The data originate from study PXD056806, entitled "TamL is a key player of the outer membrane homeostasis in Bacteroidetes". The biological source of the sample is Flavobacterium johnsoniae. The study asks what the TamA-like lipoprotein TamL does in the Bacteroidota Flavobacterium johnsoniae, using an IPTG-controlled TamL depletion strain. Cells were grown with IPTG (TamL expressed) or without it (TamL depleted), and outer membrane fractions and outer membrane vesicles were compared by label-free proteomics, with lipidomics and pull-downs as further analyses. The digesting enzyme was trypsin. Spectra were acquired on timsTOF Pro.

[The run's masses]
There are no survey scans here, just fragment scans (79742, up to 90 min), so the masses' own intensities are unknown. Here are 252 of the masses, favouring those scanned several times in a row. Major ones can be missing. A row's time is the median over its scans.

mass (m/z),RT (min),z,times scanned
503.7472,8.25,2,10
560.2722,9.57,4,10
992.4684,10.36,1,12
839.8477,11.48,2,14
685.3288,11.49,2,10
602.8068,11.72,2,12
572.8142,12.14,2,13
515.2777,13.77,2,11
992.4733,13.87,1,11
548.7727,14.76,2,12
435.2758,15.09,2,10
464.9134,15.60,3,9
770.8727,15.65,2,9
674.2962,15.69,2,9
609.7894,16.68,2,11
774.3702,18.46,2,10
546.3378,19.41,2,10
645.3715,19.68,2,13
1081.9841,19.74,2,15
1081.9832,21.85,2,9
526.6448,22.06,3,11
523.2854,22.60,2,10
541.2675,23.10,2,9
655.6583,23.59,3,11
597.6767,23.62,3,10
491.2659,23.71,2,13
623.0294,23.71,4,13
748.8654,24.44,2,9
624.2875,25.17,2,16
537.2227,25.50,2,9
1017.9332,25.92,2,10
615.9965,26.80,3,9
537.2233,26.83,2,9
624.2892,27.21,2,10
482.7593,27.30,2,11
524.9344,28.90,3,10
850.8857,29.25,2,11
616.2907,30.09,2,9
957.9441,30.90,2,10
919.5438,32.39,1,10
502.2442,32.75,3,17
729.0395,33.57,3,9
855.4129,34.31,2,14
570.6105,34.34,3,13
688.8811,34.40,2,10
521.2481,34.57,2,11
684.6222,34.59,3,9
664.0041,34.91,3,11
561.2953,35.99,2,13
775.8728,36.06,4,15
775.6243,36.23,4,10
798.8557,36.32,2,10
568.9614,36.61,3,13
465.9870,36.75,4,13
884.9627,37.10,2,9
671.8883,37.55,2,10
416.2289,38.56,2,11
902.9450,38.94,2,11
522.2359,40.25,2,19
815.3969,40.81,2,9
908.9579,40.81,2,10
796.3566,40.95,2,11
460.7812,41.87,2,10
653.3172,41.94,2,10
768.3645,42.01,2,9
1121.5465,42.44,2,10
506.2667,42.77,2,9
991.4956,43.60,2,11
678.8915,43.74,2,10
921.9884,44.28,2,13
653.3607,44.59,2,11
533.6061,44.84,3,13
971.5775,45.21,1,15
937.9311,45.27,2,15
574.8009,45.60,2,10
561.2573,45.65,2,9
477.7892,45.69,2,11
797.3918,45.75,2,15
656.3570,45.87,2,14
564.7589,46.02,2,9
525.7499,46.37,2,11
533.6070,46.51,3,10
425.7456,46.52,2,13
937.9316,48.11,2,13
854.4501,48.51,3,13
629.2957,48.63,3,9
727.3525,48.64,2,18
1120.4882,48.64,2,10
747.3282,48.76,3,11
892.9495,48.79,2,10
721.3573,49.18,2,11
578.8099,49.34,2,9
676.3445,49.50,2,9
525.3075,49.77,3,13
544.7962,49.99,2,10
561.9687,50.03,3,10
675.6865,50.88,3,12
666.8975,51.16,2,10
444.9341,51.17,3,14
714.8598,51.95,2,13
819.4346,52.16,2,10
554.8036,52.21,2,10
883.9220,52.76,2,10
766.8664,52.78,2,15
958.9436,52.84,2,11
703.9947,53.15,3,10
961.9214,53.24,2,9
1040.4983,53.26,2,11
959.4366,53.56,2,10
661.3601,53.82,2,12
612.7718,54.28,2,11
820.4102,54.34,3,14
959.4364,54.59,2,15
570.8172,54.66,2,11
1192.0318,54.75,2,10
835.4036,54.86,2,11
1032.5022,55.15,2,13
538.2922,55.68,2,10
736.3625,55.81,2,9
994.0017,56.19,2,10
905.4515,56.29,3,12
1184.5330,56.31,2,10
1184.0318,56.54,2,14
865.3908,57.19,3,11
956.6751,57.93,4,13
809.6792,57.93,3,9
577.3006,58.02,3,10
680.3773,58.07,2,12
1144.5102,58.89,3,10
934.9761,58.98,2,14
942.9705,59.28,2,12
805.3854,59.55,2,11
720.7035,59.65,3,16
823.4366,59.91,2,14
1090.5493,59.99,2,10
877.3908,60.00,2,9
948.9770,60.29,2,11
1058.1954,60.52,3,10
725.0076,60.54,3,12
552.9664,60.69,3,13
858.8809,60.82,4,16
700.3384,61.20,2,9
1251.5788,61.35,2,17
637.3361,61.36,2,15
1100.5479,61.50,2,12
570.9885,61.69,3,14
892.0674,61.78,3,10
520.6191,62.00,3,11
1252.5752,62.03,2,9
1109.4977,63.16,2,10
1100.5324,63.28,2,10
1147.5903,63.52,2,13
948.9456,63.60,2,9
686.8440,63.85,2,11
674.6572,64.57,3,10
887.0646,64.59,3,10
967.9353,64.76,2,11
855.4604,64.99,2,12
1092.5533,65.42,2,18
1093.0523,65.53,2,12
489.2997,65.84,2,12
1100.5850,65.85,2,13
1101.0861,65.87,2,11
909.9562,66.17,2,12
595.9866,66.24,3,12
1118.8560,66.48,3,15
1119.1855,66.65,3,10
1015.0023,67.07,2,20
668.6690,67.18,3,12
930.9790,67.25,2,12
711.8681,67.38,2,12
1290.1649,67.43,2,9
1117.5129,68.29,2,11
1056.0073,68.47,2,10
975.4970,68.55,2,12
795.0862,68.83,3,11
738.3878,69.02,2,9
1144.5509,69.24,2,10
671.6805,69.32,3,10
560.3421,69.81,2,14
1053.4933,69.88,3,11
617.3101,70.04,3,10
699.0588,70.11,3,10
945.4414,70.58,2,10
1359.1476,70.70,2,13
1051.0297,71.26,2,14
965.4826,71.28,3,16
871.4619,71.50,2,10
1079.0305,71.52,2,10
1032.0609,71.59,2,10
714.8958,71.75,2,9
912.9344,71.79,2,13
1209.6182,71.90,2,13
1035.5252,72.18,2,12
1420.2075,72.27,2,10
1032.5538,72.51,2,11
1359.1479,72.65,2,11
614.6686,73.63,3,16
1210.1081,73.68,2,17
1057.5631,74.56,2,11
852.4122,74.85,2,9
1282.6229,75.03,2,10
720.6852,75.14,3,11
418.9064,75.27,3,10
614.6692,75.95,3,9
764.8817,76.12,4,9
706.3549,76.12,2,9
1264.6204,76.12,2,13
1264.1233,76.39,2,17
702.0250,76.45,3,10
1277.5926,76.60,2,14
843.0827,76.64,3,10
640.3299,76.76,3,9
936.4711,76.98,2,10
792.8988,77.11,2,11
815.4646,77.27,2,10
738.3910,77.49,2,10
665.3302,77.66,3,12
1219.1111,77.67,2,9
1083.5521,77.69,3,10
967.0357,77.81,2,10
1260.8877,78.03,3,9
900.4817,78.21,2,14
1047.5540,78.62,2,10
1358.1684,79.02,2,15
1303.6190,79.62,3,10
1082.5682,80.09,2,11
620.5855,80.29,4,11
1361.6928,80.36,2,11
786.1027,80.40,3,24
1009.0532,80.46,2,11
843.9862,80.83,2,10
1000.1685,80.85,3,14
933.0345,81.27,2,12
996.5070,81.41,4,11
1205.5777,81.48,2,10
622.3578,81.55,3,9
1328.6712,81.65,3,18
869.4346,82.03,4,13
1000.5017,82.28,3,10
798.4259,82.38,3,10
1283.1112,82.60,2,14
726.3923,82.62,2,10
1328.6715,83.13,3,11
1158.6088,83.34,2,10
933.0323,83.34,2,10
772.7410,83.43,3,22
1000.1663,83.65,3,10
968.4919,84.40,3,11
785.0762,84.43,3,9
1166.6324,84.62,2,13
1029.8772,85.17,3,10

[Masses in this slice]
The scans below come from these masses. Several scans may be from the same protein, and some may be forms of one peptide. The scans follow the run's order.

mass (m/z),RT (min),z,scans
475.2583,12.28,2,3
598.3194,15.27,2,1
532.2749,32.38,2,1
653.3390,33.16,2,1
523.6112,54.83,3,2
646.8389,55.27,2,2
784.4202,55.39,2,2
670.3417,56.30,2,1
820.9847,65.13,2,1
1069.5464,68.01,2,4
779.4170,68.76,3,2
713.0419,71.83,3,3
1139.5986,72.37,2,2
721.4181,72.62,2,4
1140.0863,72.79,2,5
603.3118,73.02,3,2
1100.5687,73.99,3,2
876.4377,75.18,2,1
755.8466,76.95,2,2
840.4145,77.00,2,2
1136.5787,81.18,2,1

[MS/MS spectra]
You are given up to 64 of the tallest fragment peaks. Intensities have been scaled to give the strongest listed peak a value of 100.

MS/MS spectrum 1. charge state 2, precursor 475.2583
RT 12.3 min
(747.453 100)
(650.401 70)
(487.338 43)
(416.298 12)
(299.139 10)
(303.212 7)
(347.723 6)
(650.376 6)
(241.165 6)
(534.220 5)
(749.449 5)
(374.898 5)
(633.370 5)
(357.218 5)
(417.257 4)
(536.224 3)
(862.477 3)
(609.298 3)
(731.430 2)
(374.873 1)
Fragment assignments: y2 +KR at 303.212, y3 +L at 416.298, y7 at 862.477, b5 at 534.220
Top candidate: SEGLM[Oxidation]LKR (confidence 40%)
Source protein: DNA ligase (ATP) (SAMN05444388_101150, A0A1M5FX26), if the peptide is right

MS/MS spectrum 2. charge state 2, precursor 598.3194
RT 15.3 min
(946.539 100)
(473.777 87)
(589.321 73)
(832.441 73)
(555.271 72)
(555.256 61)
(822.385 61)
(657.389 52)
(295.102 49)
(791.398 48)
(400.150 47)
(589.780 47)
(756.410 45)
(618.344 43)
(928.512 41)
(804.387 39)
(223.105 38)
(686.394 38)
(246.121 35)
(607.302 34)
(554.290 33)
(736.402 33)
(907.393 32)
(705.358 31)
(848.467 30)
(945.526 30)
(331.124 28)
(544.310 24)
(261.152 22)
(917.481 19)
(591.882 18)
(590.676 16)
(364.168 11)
Fragment assignments: y2 +NK at 261.152, y5 +NTI at 589.321, y7 +KD at 832.441, y8 +L at 945.526, b5 at 607.302, b7 +NT at 822.385, y8-NH3 at 928.512, b7-H2O at 804.387, a2 at 223.105
Top candidate: SYLKDNTINK (confidence 99%)
Source protein: Uroporphyrinogen-III synthase (SAMN05444388_108122, A0A1M5REV5)

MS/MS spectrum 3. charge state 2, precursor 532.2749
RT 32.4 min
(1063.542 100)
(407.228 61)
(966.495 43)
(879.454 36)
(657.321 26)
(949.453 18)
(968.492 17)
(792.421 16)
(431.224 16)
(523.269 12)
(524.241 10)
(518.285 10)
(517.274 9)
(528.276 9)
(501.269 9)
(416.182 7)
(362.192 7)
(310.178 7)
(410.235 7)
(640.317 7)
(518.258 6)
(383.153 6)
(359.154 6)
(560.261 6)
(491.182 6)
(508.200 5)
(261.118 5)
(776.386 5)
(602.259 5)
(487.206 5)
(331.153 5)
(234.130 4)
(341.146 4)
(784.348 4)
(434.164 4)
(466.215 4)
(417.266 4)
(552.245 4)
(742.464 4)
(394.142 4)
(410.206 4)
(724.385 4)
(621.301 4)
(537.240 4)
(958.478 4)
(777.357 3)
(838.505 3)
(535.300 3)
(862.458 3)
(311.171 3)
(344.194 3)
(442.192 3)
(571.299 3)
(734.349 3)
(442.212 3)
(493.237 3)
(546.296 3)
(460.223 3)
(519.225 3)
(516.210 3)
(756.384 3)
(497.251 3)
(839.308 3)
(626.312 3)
Fragment assignments: y2 +YK at 310.178, y3 +P at 407.228, y7 at 792.421, y8 +S at 879.454, y9 +S at 966.495, b4 at 359.154, b5 +G at 416.182, b7 +LQ at 657.321, y4-H2O at 517.274, y4-NH3 at 518.258, y8-H2O(2+) at 431.224, y9-NH3 at 949.453, b4-H2O at 341.146, p-H2O(2+) at 523.269, p at 1063.542
Top candidate: PSSSGLQPYK (confidence 99%)
Source protein: Nitroreductase (SAMN05444388_11470, A0A1M5UNL2)

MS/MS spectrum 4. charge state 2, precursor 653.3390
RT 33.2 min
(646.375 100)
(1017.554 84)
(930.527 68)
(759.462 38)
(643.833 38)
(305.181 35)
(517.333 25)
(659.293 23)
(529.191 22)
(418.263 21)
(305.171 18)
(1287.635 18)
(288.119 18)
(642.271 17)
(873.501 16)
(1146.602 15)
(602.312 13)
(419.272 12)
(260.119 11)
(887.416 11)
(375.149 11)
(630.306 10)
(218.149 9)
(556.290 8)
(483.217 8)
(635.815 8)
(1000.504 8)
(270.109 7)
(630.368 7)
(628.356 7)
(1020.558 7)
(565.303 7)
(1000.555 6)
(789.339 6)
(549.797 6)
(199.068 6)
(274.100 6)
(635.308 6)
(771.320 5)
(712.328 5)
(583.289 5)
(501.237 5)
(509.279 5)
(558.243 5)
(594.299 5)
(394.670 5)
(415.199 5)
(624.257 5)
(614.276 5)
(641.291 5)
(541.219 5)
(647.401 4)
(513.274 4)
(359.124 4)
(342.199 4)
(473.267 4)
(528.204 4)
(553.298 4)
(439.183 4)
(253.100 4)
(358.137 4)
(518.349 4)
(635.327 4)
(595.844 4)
Fragment assignments: y2 +AK at 218.149, y3 +S at 305.181, y4 +I at 418.263, y5 +V at 517.333, y6 +E at 646.375, y7 +I at 759.462, y8 +N at 873.501, y9 +G at 930.527, y10 +S at 1017.554, y10(2+) at 509.279, y11 +E at 1146.602, y12(2+) +G at 602.312, b3 +TGE at 288.119, b4 +S at 375.149, b7 +GNI at 659.293, b9 +EV at 887.416, b10 +I at 1000.504, y6-H2O at 628.356, b3-H2O at 270.109, b6-H2O at 528.204, b6-NH3 at 529.191, b7-H2O at 641.291, b7-NH3 at 642.271, b8-NH3 at 771.320, a3 at 260.119, p-H2O(2+) at 643.833, internal-GES at 274.100, internal-IEV at 342.199
Top candidate: TGESGNIEVISAK isolated at M+1 (confidence 90%)
Source protein: Outer membrane protein TolC (SAMN05444388_104238, A0A1M5MND3)

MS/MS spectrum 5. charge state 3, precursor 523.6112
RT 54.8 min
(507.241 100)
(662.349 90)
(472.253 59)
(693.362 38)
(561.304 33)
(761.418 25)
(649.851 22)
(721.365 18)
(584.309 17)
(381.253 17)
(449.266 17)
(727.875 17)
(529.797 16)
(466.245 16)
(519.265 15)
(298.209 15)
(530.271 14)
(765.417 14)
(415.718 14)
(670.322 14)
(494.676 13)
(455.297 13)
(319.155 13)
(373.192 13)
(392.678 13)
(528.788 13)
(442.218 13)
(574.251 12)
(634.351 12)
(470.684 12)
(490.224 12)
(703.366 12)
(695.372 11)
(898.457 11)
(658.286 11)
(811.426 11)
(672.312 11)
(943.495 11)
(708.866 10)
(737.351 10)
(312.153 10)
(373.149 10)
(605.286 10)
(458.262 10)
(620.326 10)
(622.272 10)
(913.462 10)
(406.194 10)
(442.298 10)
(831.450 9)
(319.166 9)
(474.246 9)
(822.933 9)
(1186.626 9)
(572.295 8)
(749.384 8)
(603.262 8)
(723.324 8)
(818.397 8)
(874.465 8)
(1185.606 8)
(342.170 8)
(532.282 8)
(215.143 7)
Fragment assignments: y3 +N[Deamidated]GK at 319.166, y4 +S at 406.194, y5 +T at 507.241, y6 +I at 620.326, y7 +T at 721.365, b6 at 662.349, b7 +V at 761.418, y5-NH3 at 490.224, y7-H2O at 703.366, b8-H2O(2+) at 415.718, b9-H2O(2+) at 466.245
Top candidate: TKFDGIVSTITSN[Deamidated]GK (confidence 90%)
Source protein: Gas vesicle protein (Fjoh_2313, A5FHH2)

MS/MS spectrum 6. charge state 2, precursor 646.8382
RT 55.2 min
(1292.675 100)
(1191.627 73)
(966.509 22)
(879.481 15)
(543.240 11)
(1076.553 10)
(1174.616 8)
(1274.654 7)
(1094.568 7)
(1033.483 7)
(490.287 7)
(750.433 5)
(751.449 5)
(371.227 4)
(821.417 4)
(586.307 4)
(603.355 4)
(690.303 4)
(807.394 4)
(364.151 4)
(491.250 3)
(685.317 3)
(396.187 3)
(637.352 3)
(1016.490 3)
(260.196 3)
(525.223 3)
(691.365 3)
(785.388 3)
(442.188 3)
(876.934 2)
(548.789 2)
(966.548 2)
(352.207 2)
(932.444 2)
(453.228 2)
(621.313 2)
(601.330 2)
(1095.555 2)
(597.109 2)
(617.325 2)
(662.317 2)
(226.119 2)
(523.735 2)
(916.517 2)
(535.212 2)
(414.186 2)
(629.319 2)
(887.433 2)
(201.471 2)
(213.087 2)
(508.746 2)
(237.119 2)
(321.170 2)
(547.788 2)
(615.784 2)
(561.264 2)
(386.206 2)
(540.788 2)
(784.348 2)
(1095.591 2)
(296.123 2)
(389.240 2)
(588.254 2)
Fragment assignments: y2 +IK at 260.196, y3 +E at 389.240, y4 +T at 490.287, y6 +FI at 750.433, y7 +E at 879.481, y8 +S at 966.509, y9 +Q at 1094.568, y9(2+) at 547.788, y10 +P at 1191.627, b5 at 543.240, b6 +F at 690.303, b9 +ITE at 1033.483, y3-H2O at 371.227, y9-H2O at 1076.553, b4-H2O at 396.187, b5-H2O at 525.223, b7-H2O at 785.388, a6 at 662.317, p at 1292.675, internal-PQ at 226.119, internal-SEF at 364.151, internal-PQSE at 442.188, internal-EFIT at 491.250
Top candidate: TPQSEFITEIK (confidence 99%)
Source protein: Nitroreductase (SAMN05444388_11470, A0A1M5UNL2)

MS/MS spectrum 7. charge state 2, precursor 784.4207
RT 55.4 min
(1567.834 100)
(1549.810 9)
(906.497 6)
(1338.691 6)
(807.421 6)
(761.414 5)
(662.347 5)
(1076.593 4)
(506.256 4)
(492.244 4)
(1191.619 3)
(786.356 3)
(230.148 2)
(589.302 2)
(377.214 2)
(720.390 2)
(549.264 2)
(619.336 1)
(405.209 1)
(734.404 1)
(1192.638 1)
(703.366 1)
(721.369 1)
Compared with scan 5, this peptide measures about 0.98 Da lighter. Recurring here: that scan's b6 and b7. Shifted by that mass: that scan's y4 to 405.209, y5 to 506.256, y6 to 619.336, y7 to 720.390.
Fragment assignments: y4 at 405.209, y5 +T at 506.256, y6 +I at 619.336, y7 +T at 720.390, y8 +S at 807.421, y9 +V at 906.497, y11 +GI at 1076.593, y12 +D at 1191.619, y13 +F at 1338.691, b2 +TK at 230.148, b3 +F at 377.214, b4 +D at 492.244, b5 +G at 549.264, b6 +I at 662.347, b7 +V at 761.414, y7-NH3 at 703.366, p at 1567.834
Top candidate: TKFDGIVSTITSNGK (confidence 99%)
Source protein: Gas vesicle protein (Fjoh_2313, A5FHH2)

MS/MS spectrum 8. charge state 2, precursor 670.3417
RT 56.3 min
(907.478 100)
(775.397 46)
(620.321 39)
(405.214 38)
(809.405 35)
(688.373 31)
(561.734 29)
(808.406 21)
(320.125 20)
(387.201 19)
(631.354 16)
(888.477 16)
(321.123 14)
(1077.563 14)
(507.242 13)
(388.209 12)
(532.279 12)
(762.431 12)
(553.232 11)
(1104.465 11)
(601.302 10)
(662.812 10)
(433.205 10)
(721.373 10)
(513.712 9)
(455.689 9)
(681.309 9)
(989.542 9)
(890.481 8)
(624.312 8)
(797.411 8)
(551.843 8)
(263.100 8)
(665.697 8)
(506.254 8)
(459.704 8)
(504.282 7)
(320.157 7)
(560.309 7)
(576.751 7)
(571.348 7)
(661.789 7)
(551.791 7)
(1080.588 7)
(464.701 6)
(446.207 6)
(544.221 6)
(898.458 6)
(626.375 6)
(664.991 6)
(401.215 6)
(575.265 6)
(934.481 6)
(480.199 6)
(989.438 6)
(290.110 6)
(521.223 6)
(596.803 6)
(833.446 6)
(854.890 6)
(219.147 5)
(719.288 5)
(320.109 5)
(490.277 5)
Relative to scan 5, this peptide measures about 229.14 Da lighter. Recurring here: scan 5's y5, y6 and y7. Moved by the same mass: scan 5's b6 to 433.205 (b4 here), b7 to 532.279 (b5 here).
Fragment assignments: y5 at 507.242, y6 +I at 620.321, y7 +T at 721.373, y8 +S at 808.406, y9 +V at 907.478, y11 +GI at 1077.563, y12(2+) +D at 596.803, b2 +FD at 263.100, b3 +G at 320.125, b4 +I at 433.205, b5 +V at 532.279, b8 +STI at 833.446, b9 +T at 934.481, b6-H2O at 601.302, a4 at 405.214, a5 at 504.282
Top candidate: FDGIVSTITSN[Deamidated]GK (confidence 80%)
Source protein: Gas vesicle protein (Fjoh_2313, A5FHH2), if the peptide is right

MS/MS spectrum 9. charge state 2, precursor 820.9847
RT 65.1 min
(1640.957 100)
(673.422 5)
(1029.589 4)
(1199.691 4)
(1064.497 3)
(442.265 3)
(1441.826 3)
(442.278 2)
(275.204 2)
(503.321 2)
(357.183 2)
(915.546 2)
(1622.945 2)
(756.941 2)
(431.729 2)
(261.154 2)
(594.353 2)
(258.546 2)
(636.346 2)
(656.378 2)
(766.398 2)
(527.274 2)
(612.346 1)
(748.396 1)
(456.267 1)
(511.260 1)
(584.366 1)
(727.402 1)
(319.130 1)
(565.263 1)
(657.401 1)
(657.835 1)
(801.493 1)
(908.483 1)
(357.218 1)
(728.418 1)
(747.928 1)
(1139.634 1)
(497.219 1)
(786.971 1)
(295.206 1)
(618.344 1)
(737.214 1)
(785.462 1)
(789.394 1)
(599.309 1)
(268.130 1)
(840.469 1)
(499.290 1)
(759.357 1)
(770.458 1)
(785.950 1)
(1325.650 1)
Fragment assignments: y2 +KK at 275.204, y4 +LD at 503.321, y6 +AV at 673.422, y7 +Q at 801.493, y9 +DL at 1029.589, y11 +GI at 1199.691, y13 +EL at 1441.826, y14(2+) +K at 785.462, b4 at 442.265, b5 +G at 499.290, b7 +ID at 727.402, b8 +L at 840.469, b14(2+) at 747.928, y5-H2O at 584.366, b6-H2O at 594.353, p at 1640.957
Top candidate: AKELGIDLQAVLDKK (confidence 99%)
Source protein: Proton-dependent oligopeptide transporter, POT family (SAMN05444388_101521, A0A1M6QRT1)

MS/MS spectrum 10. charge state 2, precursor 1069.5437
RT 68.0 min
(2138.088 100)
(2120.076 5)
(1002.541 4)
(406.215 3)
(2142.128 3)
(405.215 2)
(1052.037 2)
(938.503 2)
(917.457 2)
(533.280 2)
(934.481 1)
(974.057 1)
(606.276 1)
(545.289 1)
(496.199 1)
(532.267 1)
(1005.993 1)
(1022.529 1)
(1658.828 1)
Fragment assignments: y9 at 1002.541, y18(2+) at 938.503, b5 at 532.267, b9 at 934.481, p at 2138.088
Top candidate: FDGIVSTITSN[Deamidated]GKEIIEEGK (confidence 55%)
Source protein: Gas vesicle protein (Fjoh_2313, A5FHH2), if the peptide is right

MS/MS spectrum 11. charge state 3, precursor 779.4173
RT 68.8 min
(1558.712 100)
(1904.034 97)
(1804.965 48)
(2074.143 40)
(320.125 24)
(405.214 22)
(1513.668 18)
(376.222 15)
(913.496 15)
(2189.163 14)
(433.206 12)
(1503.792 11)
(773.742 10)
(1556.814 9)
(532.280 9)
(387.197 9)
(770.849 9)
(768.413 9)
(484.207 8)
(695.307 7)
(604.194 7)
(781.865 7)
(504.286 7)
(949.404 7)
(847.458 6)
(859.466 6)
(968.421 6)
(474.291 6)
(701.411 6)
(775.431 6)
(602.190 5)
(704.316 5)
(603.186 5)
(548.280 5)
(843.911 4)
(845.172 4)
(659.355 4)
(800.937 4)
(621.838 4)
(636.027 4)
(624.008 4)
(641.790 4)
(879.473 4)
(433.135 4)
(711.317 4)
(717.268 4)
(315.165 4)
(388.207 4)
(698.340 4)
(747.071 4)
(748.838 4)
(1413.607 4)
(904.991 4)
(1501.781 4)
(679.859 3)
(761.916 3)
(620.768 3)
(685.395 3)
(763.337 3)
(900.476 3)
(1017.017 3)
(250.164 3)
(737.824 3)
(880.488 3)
Fragment assignments: y14 at 1503.792, y16(2+) +TI at 859.466, y18 +VS at 1904.034, y20 +GI at 2074.143, y21 +D at 2189.163, b3 +FDG at 320.125, b4 +I at 433.206, b5 +V at 532.280, b17 at 1804.965, a4 at 405.214, a5 at 504.286, p-NH3(3+) at 773.742, internal-GKE at 315.165, internal-SNGK at 387.197
Top candidate: FDGIVSTITSNGKEIIEEGKAK (confidence 90%)
Source protein: Gas vesicle protein (Fjoh_2313, A5FHH2)

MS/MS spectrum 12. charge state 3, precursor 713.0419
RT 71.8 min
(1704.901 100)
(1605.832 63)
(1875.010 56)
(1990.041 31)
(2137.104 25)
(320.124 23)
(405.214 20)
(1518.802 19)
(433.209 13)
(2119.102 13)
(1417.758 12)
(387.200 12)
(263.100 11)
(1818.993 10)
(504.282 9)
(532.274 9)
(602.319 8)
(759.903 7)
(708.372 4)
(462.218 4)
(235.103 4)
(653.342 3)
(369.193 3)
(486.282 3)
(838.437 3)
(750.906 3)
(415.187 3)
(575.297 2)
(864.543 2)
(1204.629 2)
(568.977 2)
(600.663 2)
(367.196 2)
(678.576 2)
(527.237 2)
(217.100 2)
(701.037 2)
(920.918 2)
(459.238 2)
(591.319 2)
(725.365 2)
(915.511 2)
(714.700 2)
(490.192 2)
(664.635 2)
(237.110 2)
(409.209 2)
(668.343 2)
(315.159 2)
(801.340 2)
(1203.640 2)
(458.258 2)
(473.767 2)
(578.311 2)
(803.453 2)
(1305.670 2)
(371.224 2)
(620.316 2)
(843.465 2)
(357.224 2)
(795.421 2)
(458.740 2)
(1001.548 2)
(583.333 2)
Relative to scan 11, the neutral mass is about 199.13 Da lighter. Recurring here: scan 11's b3, b4 and b5. Shifted by that mass, divided by the ion's charge: scan 11's y16(2+) to 759.903 (y14(2+) here), y18 to 1704.901 (y16 here), y20 to 1875.010 (y18 here), y21 to 1990.041 (y19 here).
Fragment assignments: y4 at 462.218, y5 +I at 575.297, y11 at 1203.640, y11(2+) at 602.319, y13 +IT at 1417.758, y14 +T at 1518.802, y14(2+) at 759.903, y15 +S at 1605.832, y16 +V at 1704.901, y18 +GI at 1875.010, y19 +D at 1990.041, b2 +FD at 263.100, b3 +G at 320.124, b4 +I at 433.209, b5 +V at 532.274, b14(2+) at 725.365, b16(2+) +II at 838.437, y14-H2O(2+) at 750.906, a2 at 235.103, a4 at 405.214, a5 at 504.282, p at 2137.104, internal-SNGK at 387.200
Top candidate: FDGIVSTITSNGKEIIEEGK (confidence 99%)
Source protein: Gas vesicle protein (Fjoh_2313, A5FHH2)

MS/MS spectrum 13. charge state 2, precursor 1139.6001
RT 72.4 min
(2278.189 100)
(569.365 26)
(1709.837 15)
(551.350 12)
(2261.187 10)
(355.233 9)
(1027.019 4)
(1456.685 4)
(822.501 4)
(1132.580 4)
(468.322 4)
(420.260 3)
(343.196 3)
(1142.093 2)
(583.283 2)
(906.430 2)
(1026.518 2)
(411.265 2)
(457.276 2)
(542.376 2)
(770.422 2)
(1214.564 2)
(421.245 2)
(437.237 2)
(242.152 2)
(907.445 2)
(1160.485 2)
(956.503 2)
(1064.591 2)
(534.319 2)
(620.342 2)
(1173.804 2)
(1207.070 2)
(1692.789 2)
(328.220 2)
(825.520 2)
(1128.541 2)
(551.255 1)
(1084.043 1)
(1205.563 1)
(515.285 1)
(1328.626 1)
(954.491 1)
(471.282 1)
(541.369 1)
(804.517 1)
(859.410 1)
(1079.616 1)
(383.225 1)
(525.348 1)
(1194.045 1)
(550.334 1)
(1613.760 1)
Fragment assignments: y4 at 550.334, y6 +GY at 770.422, y11 at 1214.564, y12 +N at 1328.626, y13 +Q at 1456.685, y16 +PGV at 1709.837, y19(2+) +QLT at 1026.518, b3 +LLQ at 355.233, b4 +L at 468.322, b5 +T at 569.365, b8 +PGV at 822.501, b10 +QN at 1064.591, y16-NH3 at 1692.789, b5-H2O at 551.350, a5 at 541.369, p at 2278.189, internal-QLT at 343.196, internal-PGVQNS at 583.283, y19(2+) 13C at 1027.019
Top candidate: LLQLTPGVQNSGDANGYLYVR (confidence 90%)
Source protein: TonB-dependent receptor (Fjoh_1696, A5FJ96)

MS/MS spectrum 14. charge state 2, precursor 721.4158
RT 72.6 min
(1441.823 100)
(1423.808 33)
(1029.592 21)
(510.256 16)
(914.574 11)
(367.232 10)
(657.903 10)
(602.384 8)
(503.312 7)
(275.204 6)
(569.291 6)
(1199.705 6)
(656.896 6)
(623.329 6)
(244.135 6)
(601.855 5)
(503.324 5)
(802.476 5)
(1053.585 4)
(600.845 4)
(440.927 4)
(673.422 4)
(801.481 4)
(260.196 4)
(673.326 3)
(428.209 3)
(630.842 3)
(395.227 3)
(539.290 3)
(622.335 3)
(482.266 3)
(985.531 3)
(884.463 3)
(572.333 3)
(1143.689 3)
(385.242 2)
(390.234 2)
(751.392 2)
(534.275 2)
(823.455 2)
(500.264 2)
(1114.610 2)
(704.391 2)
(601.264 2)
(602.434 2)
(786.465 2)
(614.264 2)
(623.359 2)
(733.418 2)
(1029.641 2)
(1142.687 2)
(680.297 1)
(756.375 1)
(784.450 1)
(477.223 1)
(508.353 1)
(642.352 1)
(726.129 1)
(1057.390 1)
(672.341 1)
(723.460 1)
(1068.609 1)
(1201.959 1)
Relative to scan 9, this peptide measures about 199.14 Da lighter. Shared peaks include that scan's y2, y4, y6, y7, y9 and y11.
Fragment assignments: y2 +KK at 275.204, y3 +D at 390.234, y4 +L at 503.324, y5 +V at 602.384, y6 +A at 673.422, y7 +Q at 801.481, y8 +L at 914.574, y9 +D at 1029.592, y10 +I at 1142.687, y11 +G at 1199.705, y12(2+) +L at 656.896, y7-NH3 at 784.450, b4-H2O at 395.227, b5-H2O at 510.256, b6-H2O at 623.329, b7-H2O at 751.392, p at 1441.823
Top candidate: ELGIDLQAVLDKK (confidence 99%)
Source protein: Proton-dependent oligopeptide transporter, POT family (SAMN05444388_101521, A0A1M6QRT1)

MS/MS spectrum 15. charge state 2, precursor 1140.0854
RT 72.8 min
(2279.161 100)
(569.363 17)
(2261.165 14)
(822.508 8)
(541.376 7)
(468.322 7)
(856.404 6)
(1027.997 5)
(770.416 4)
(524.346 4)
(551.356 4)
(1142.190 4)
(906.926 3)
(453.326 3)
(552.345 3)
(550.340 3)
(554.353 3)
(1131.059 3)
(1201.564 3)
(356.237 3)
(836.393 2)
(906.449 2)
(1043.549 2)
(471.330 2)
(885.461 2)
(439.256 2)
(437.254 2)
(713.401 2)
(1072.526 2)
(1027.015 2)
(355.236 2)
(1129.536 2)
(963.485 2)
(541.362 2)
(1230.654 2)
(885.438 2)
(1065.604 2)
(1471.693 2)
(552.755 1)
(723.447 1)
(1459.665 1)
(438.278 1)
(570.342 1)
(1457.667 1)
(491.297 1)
Relative to scan 13, the neutral mass is about 0.97 Da heavier. Shared peaks include that scan's b3, b4, b5, b8, y4 and y6. Shifted by that mass, divided by the ion's charge: that scan's y13 to 1457.667, y19(2+) to 1027.015.
Fragment assignments: y3 +YVR at 437.254, y4 +L at 550.340, y5 +Y at 713.401, y6 +G at 770.416, y7 +N[Deamidated] at 885.438, y13 at 1457.667, y17(2+) at 906.449, y19(2+) +QL at 1027.015, b3 +LLQ at 355.236, b4 +L at 468.322, b5 +T at 569.363, b7 +PG at 723.447, b8 +V at 822.508, b5-H2O at 551.356, b5-NH3 at 552.345, a5 at 541.376
Top candidate: LLQLTPGVQNSGDAN[Deamidated]GYLYVR (confidence 70%); or LLQLTPGVQN[Deamidated]SGDANGYLYVR (confidence 20%); or LLQLTPGVQ[Deamidated]NSGDANGYLYVR (confidence 10%)
Source protein: TonB-dependent receptor (Fjoh_1696, A5FJ96)

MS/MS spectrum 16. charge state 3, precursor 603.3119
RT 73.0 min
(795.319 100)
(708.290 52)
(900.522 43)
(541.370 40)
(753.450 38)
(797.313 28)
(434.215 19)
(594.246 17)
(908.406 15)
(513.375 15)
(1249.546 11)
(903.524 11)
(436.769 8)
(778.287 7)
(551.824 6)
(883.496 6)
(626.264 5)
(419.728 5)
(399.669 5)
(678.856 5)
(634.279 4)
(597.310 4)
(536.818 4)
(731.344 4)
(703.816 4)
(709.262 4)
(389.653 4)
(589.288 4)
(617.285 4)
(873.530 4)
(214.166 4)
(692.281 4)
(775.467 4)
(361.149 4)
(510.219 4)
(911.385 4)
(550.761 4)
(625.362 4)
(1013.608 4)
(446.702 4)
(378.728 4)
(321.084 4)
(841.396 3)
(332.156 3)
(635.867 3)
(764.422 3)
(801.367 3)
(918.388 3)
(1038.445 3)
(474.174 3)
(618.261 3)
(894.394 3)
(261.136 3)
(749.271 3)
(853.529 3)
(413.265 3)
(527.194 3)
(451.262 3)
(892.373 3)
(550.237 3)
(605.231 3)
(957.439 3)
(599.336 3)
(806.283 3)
Fragment assignments: y4 at 434.215, y5 +C[Carbamidomethyl] at 594.246, y6 +N at 708.290, y7 +S at 795.319, y8 +I at 908.406, y11(2+) +PDF at 634.279, b5 at 541.370, b7 +PD at 753.450, b8 +F at 900.522, b9 +I at 1013.608, y7-NH3 at 778.287, y7-NH3(2+) at 389.653, y9-NH3 at 1038.445, y11-H2O at 1249.546, b8-NH3 at 883.496, b12-H2O(2+) at 678.856, a5 at 513.375, p-H2O(3+) at 597.310
Top candidate: KVSLIPDFISNC[Carbamidomethyl]GMAR (confidence 90%)
Source protein: Glu/Leu/Phe/Val dehydrogenase, C terminal (Fjoh_0457, A5FMS4)

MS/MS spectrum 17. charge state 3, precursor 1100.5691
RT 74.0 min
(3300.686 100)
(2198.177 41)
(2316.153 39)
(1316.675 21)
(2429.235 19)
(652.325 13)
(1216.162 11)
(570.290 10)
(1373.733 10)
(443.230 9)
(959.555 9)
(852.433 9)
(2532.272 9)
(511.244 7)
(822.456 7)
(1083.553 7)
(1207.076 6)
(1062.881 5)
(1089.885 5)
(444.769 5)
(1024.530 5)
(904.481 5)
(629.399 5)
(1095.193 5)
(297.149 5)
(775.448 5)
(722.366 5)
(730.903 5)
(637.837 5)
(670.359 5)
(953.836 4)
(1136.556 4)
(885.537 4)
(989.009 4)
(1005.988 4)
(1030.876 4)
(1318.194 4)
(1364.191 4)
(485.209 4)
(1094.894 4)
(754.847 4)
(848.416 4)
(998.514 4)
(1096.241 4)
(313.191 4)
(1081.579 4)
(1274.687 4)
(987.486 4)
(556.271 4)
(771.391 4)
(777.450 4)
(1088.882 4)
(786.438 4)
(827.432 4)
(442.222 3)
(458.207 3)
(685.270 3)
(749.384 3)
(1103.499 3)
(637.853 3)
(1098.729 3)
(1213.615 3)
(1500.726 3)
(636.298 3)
Fragment assignments: y7 at 775.448, y8(2+) +I at 444.769, y9 +A at 959.555, y15(2+) at 786.438, y22 at 2316.153, y23 +I at 2429.235, b3 +VNV at 313.191, b4 +E at 442.222, b5 +N at 556.271, b11 at 1213.615, y26-NH3(2+) at 1364.191, b6-NH3 at 652.325, p-NH3(3+) at 1094.894
Top candidate: VNVENLTTIDNNSQSVINANEAAIFANAKPK (confidence 90%)
Source protein: TonB-dependent receptor (Fjoh_1696, A5FJ96)

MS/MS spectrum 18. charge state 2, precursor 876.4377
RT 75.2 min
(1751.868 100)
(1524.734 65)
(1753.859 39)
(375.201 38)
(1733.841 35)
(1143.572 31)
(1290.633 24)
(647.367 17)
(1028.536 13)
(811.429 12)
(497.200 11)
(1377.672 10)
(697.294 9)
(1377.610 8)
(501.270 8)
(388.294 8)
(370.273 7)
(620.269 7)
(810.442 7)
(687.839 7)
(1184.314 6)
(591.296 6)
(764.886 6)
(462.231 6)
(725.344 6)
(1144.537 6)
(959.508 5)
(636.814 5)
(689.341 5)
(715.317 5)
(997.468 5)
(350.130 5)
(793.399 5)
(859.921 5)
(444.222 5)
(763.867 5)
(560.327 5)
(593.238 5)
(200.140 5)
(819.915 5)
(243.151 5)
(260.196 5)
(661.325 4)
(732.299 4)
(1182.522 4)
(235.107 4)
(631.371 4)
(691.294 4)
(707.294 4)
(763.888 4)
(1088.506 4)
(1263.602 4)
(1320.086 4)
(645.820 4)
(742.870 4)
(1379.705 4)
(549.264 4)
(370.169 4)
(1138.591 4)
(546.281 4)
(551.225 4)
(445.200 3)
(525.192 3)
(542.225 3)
Fragment assignments: y2 +LK at 260.196, y3 +K at 388.294, y6 +SGD at 647.367, y7 +Y at 810.442, y9 +AF at 1028.536, y10 +D at 1143.572, y11 +F at 1290.633, y11(2+) at 645.820, y12 +S at 1377.672, y12(2+) at 689.341, y13 +F at 1524.734, b3 +NLF at 375.201, b4 +S at 462.231, y7-NH3 at 793.399, y11-H2O(2+) at 636.814, b4-H2O at 444.222, b4-NH3 at 445.200, b5-H2O at 591.296, b6-NH3 at 707.294, a2 at 200.140, p at 1751.868, internal-FS at 235.107, internal-FSFD at 497.200
Top candidate: NLFSFDAFYSGDKLK (confidence 99%)
Source protein: TonB-dependent receptor (Fjoh_1696, A5FJ96)

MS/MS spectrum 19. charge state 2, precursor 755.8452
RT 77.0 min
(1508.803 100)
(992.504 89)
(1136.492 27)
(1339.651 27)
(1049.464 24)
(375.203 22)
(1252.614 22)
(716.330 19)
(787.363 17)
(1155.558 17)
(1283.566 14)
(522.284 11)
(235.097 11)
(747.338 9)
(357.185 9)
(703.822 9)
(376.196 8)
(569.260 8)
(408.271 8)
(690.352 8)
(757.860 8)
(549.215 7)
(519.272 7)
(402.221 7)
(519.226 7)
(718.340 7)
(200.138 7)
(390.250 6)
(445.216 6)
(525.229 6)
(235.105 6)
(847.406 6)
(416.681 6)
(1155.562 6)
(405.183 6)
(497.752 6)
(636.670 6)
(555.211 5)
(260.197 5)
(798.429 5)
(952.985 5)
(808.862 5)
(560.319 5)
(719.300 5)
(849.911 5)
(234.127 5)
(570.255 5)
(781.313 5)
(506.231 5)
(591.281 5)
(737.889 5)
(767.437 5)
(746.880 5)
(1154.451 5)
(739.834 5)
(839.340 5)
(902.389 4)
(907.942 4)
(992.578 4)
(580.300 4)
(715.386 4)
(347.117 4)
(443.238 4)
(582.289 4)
Relative to scan 18, the neutral mass is about 241.18 Da lighter. Recurring here: that scan's b3. Moved by the same mass, divided by the ion's charge: scan 18's y7 to 569.260 (y5 here), y9 to 787.363 (y7 here), y10 to 902.389 (y8 here), y11 to 1049.464 (y9 here), y11(2+) to 525.229 (y9(2+) here).
Fragment assignments: y5 at 569.260, y6 +F at 716.330, y7 +A at 787.363, y8 +D at 902.389, y9 +F at 1049.464, y9(2+) at 525.229, y10 +S at 1136.492, y11 +F at 1283.566, b3 +NLF at 375.203, b4-NH3 at 445.216, a2 at 200.138, p-NH3(2+) at 747.338
Top candidate: NLFSFDAFYSGDK (confidence 99%)
Source protein: TonB-dependent receptor (Fjoh_1696, A5FJ96)
Probable co-eluting peptide: GLSPYPAAWC[Carbamidomethyl]FLK (2+, m/z 755.38): y2 at 260.197, y8 at 992.504, y9 at 1155.562, y10 at 1252.614, y11 at 1339.651

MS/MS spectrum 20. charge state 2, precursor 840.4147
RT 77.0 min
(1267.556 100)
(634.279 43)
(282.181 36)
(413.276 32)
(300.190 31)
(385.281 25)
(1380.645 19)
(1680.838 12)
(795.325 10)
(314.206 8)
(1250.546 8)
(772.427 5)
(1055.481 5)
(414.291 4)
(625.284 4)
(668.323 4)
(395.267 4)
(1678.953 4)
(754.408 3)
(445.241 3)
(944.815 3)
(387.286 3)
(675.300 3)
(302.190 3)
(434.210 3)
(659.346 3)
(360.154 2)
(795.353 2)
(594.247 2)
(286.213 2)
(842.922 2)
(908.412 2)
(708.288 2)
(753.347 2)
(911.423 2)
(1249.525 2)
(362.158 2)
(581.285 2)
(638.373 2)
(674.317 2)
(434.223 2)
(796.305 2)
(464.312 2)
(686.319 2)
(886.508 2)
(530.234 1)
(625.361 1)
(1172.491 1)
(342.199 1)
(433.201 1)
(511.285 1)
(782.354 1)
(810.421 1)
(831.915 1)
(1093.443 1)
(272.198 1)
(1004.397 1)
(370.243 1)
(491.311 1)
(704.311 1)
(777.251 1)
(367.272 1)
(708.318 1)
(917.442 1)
Relative to scan 16, the neutral mass is about 128.10 Da lighter. The peaks in common include that scan's y4, y5, y6, y7, y8 and y11(2+). Shifted by that mass: that scan's b5 to 413.276 (b4 here), b7 to 625.361 (b6 here), b8 to 772.427 (b7 here).
Fragment assignments: y4 at 434.223, y5 +C[Carbamidomethyl] at 594.247, y6 +N at 708.288, y7 +S at 795.325, y8 +I at 908.412, y9 +F at 1055.481, y11 +PD at 1267.556, y11(2+) at 634.279, y12 +I at 1380.645, b3 +VSL at 300.190, b4 +I at 413.276, b6 +PD at 625.361, b7 +F at 772.427, y11-NH3 at 1250.546, y11-H2O(2+) at 625.284, b3-H2O at 282.181, b4-H2O at 395.267, b7-H2O at 754.408, a3 at 272.198, a4 at 385.281, p-NH3(2+) at 831.915, internal-SLI at 314.206, internal-PDF at 360.154, internal-PDFISN at 674.317
Top candidate: VSLIPDFISNC[Carbamidomethyl]GMAR (confidence 99%)
Source protein: Glu/Leu/Phe/Val dehydrogenase, C terminal (Fjoh_0457, A5FMS4)

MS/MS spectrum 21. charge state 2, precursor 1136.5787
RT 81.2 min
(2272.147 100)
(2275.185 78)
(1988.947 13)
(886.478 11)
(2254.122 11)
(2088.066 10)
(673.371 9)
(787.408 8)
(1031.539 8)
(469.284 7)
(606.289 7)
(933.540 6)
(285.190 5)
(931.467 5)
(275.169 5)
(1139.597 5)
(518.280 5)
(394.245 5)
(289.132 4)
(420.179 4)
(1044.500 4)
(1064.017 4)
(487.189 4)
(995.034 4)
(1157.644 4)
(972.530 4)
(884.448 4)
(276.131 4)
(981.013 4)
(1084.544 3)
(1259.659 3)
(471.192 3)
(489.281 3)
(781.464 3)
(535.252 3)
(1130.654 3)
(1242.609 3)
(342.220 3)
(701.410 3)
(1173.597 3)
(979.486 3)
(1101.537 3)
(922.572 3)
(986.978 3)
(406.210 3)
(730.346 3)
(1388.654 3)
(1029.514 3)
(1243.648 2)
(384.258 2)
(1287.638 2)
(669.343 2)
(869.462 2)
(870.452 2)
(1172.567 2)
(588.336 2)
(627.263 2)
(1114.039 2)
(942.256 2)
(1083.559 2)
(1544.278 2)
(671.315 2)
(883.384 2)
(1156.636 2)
Fragment assignments: y3 +GAK at 275.169, y4 +M at 406.210, y5 +E at 535.252, y6 +A at 606.289, y9 +FYL at 1029.514, y12 +AAA at 1242.609, y20 at 1988.947, y21(2+) +V at 1044.500, b5 at 469.284, b7 +FG at 673.371, b8 +N at 787.408, b9 +V at 886.478, b14 at 1243.648, b4-H2O at 394.245, b9-NH3 at 869.462, b12-H2O at 1083.559, b12-NH3 at 1084.544, p at 2272.147
Top candidate: AIVQGFGNVGSAAAFYLAEMGAK (confidence 99%)
Source protein: Glu/Leu/Phe/Val dehydrogenase, C terminal (Fjoh_0457, A5FMS4)

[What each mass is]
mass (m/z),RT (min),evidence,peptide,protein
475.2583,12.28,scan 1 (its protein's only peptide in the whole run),SEGLM[Oxidation]LKR (only a guess),"DNA ligase (ATP) (A0A1M5FX26), if the peptide is right (rests on one peptide)"
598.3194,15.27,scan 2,SYLKDNTINK,Uroporphyrinogen-III synthase (A0A1M5REV5)
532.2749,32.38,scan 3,PSSSGLQPYK,Nitroreductase (A0A1M5UNL2)
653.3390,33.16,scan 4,TGESGNIEVISAK isolated at M+1,Outer membrane protein TolC (A0A1M5MND3)
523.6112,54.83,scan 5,TKFDGIVSTITSN[Deamidated]GK,Gas vesicle protein (A5FHH2)
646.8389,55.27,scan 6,TPQSEFITEIK,Nitroreductase (A0A1M5UNL2)
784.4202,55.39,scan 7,TKFDGIVSTITSNGK,Gas vesicle protein (A5FHH2)
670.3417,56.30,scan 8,FDGIVSTITSN[Deamidated]GK (uncertain),"Gas vesicle protein (A5FHH2), if the peptide is right"
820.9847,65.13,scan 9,AKELGIDLQAVLDKK,"Proton-dependent oligopeptide transporter, POT family (A0A1M6QRT1)"
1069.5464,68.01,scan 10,FDGIVSTITSN[Deamidated]GKEIIEEGK (uncertain),"Gas vesicle protein (A5FHH2), if the peptide is right"
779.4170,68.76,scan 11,FDGIVSTITSNGKEIIEEGKAK,Gas vesicle protein (A5FHH2)
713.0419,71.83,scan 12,FDGIVSTITSNGKEIIEEGK,Gas vesicle protein (A5FHH2)
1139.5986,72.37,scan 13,LLQLTPGVQNSGDANGYLYVR,TonB-dependent receptor (A5FJ96)
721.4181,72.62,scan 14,ELGIDLQAVLDKK,"Proton-dependent oligopeptide transporter, POT family (A0A1M6QRT1)"
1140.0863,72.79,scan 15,LLQLTPGVQNSGDAN[Deamidated]GYLYVR (site uncertain),TonB-dependent receptor (A5FJ96)
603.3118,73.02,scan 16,KVSLIPDFISNC[Carbamidomethyl]GMAR,"Glu/Leu/Phe/Val dehydrogenase, C terminal (A5FMS4)"
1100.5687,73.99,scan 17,VNVENLTTIDNNSQSVINANEAAIFANAKPK,TonB-dependent receptor (A5FJ96)
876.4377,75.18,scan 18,NLFSFDAFYSGDKLK,TonB-dependent receptor (A5FJ96)
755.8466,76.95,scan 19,NLFSFDAFYSGDK,TonB-dependent receptor (A5FJ96)
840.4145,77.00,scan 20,VSLIPDFISNC[Carbamidomethyl]GMAR,"Glu/Leu/Phe/Val dehydrogenase, C terminal (A5FMS4)"
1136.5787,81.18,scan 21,AIVQGFGNVGSAAAFYLAEMGAK,"Glu/Leu/Phe/Val dehydrogenase, C terminal (A5FMS4)"

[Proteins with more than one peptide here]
- Scans 3 and 6: 2 peptides of Nitroreductase (SAMN05444388_11470, A0A1M5UNL2). These scans cover residues 37-46 and 200-210 of its 210 residues.
- Scans 5, 7, 11 and 12: 3 peptides of Gas vesicle protein (Fjoh_2313, A5FHH2). These scans cover residues 49-72 of its 94 residues. Scans 8 and 10 may belong here too.
- Scans 9 and 14: 2 peptides of Proton-dependent oligopeptide transporter, POT family (SAMN05444388_101521, A0A1M6QRT1). These scans cover residues 480-494 of its 558 residues.
- Scans 13, 15, 17, 18 and 19: 4 peptides of TonB-dependent receptor (Fjoh_1696, A5FJ96). These scans cover residues 147-167, 307-321 and 416-446 of its 756 residues.
- Scans 16, 20 and 21: 3 peptides of Glu/Leu/Phe/Val dehydrogenase, C terminal (Fjoh_0457, A5FMS4). These scans cover residues 209-231 and 338-353 of its 408 residues.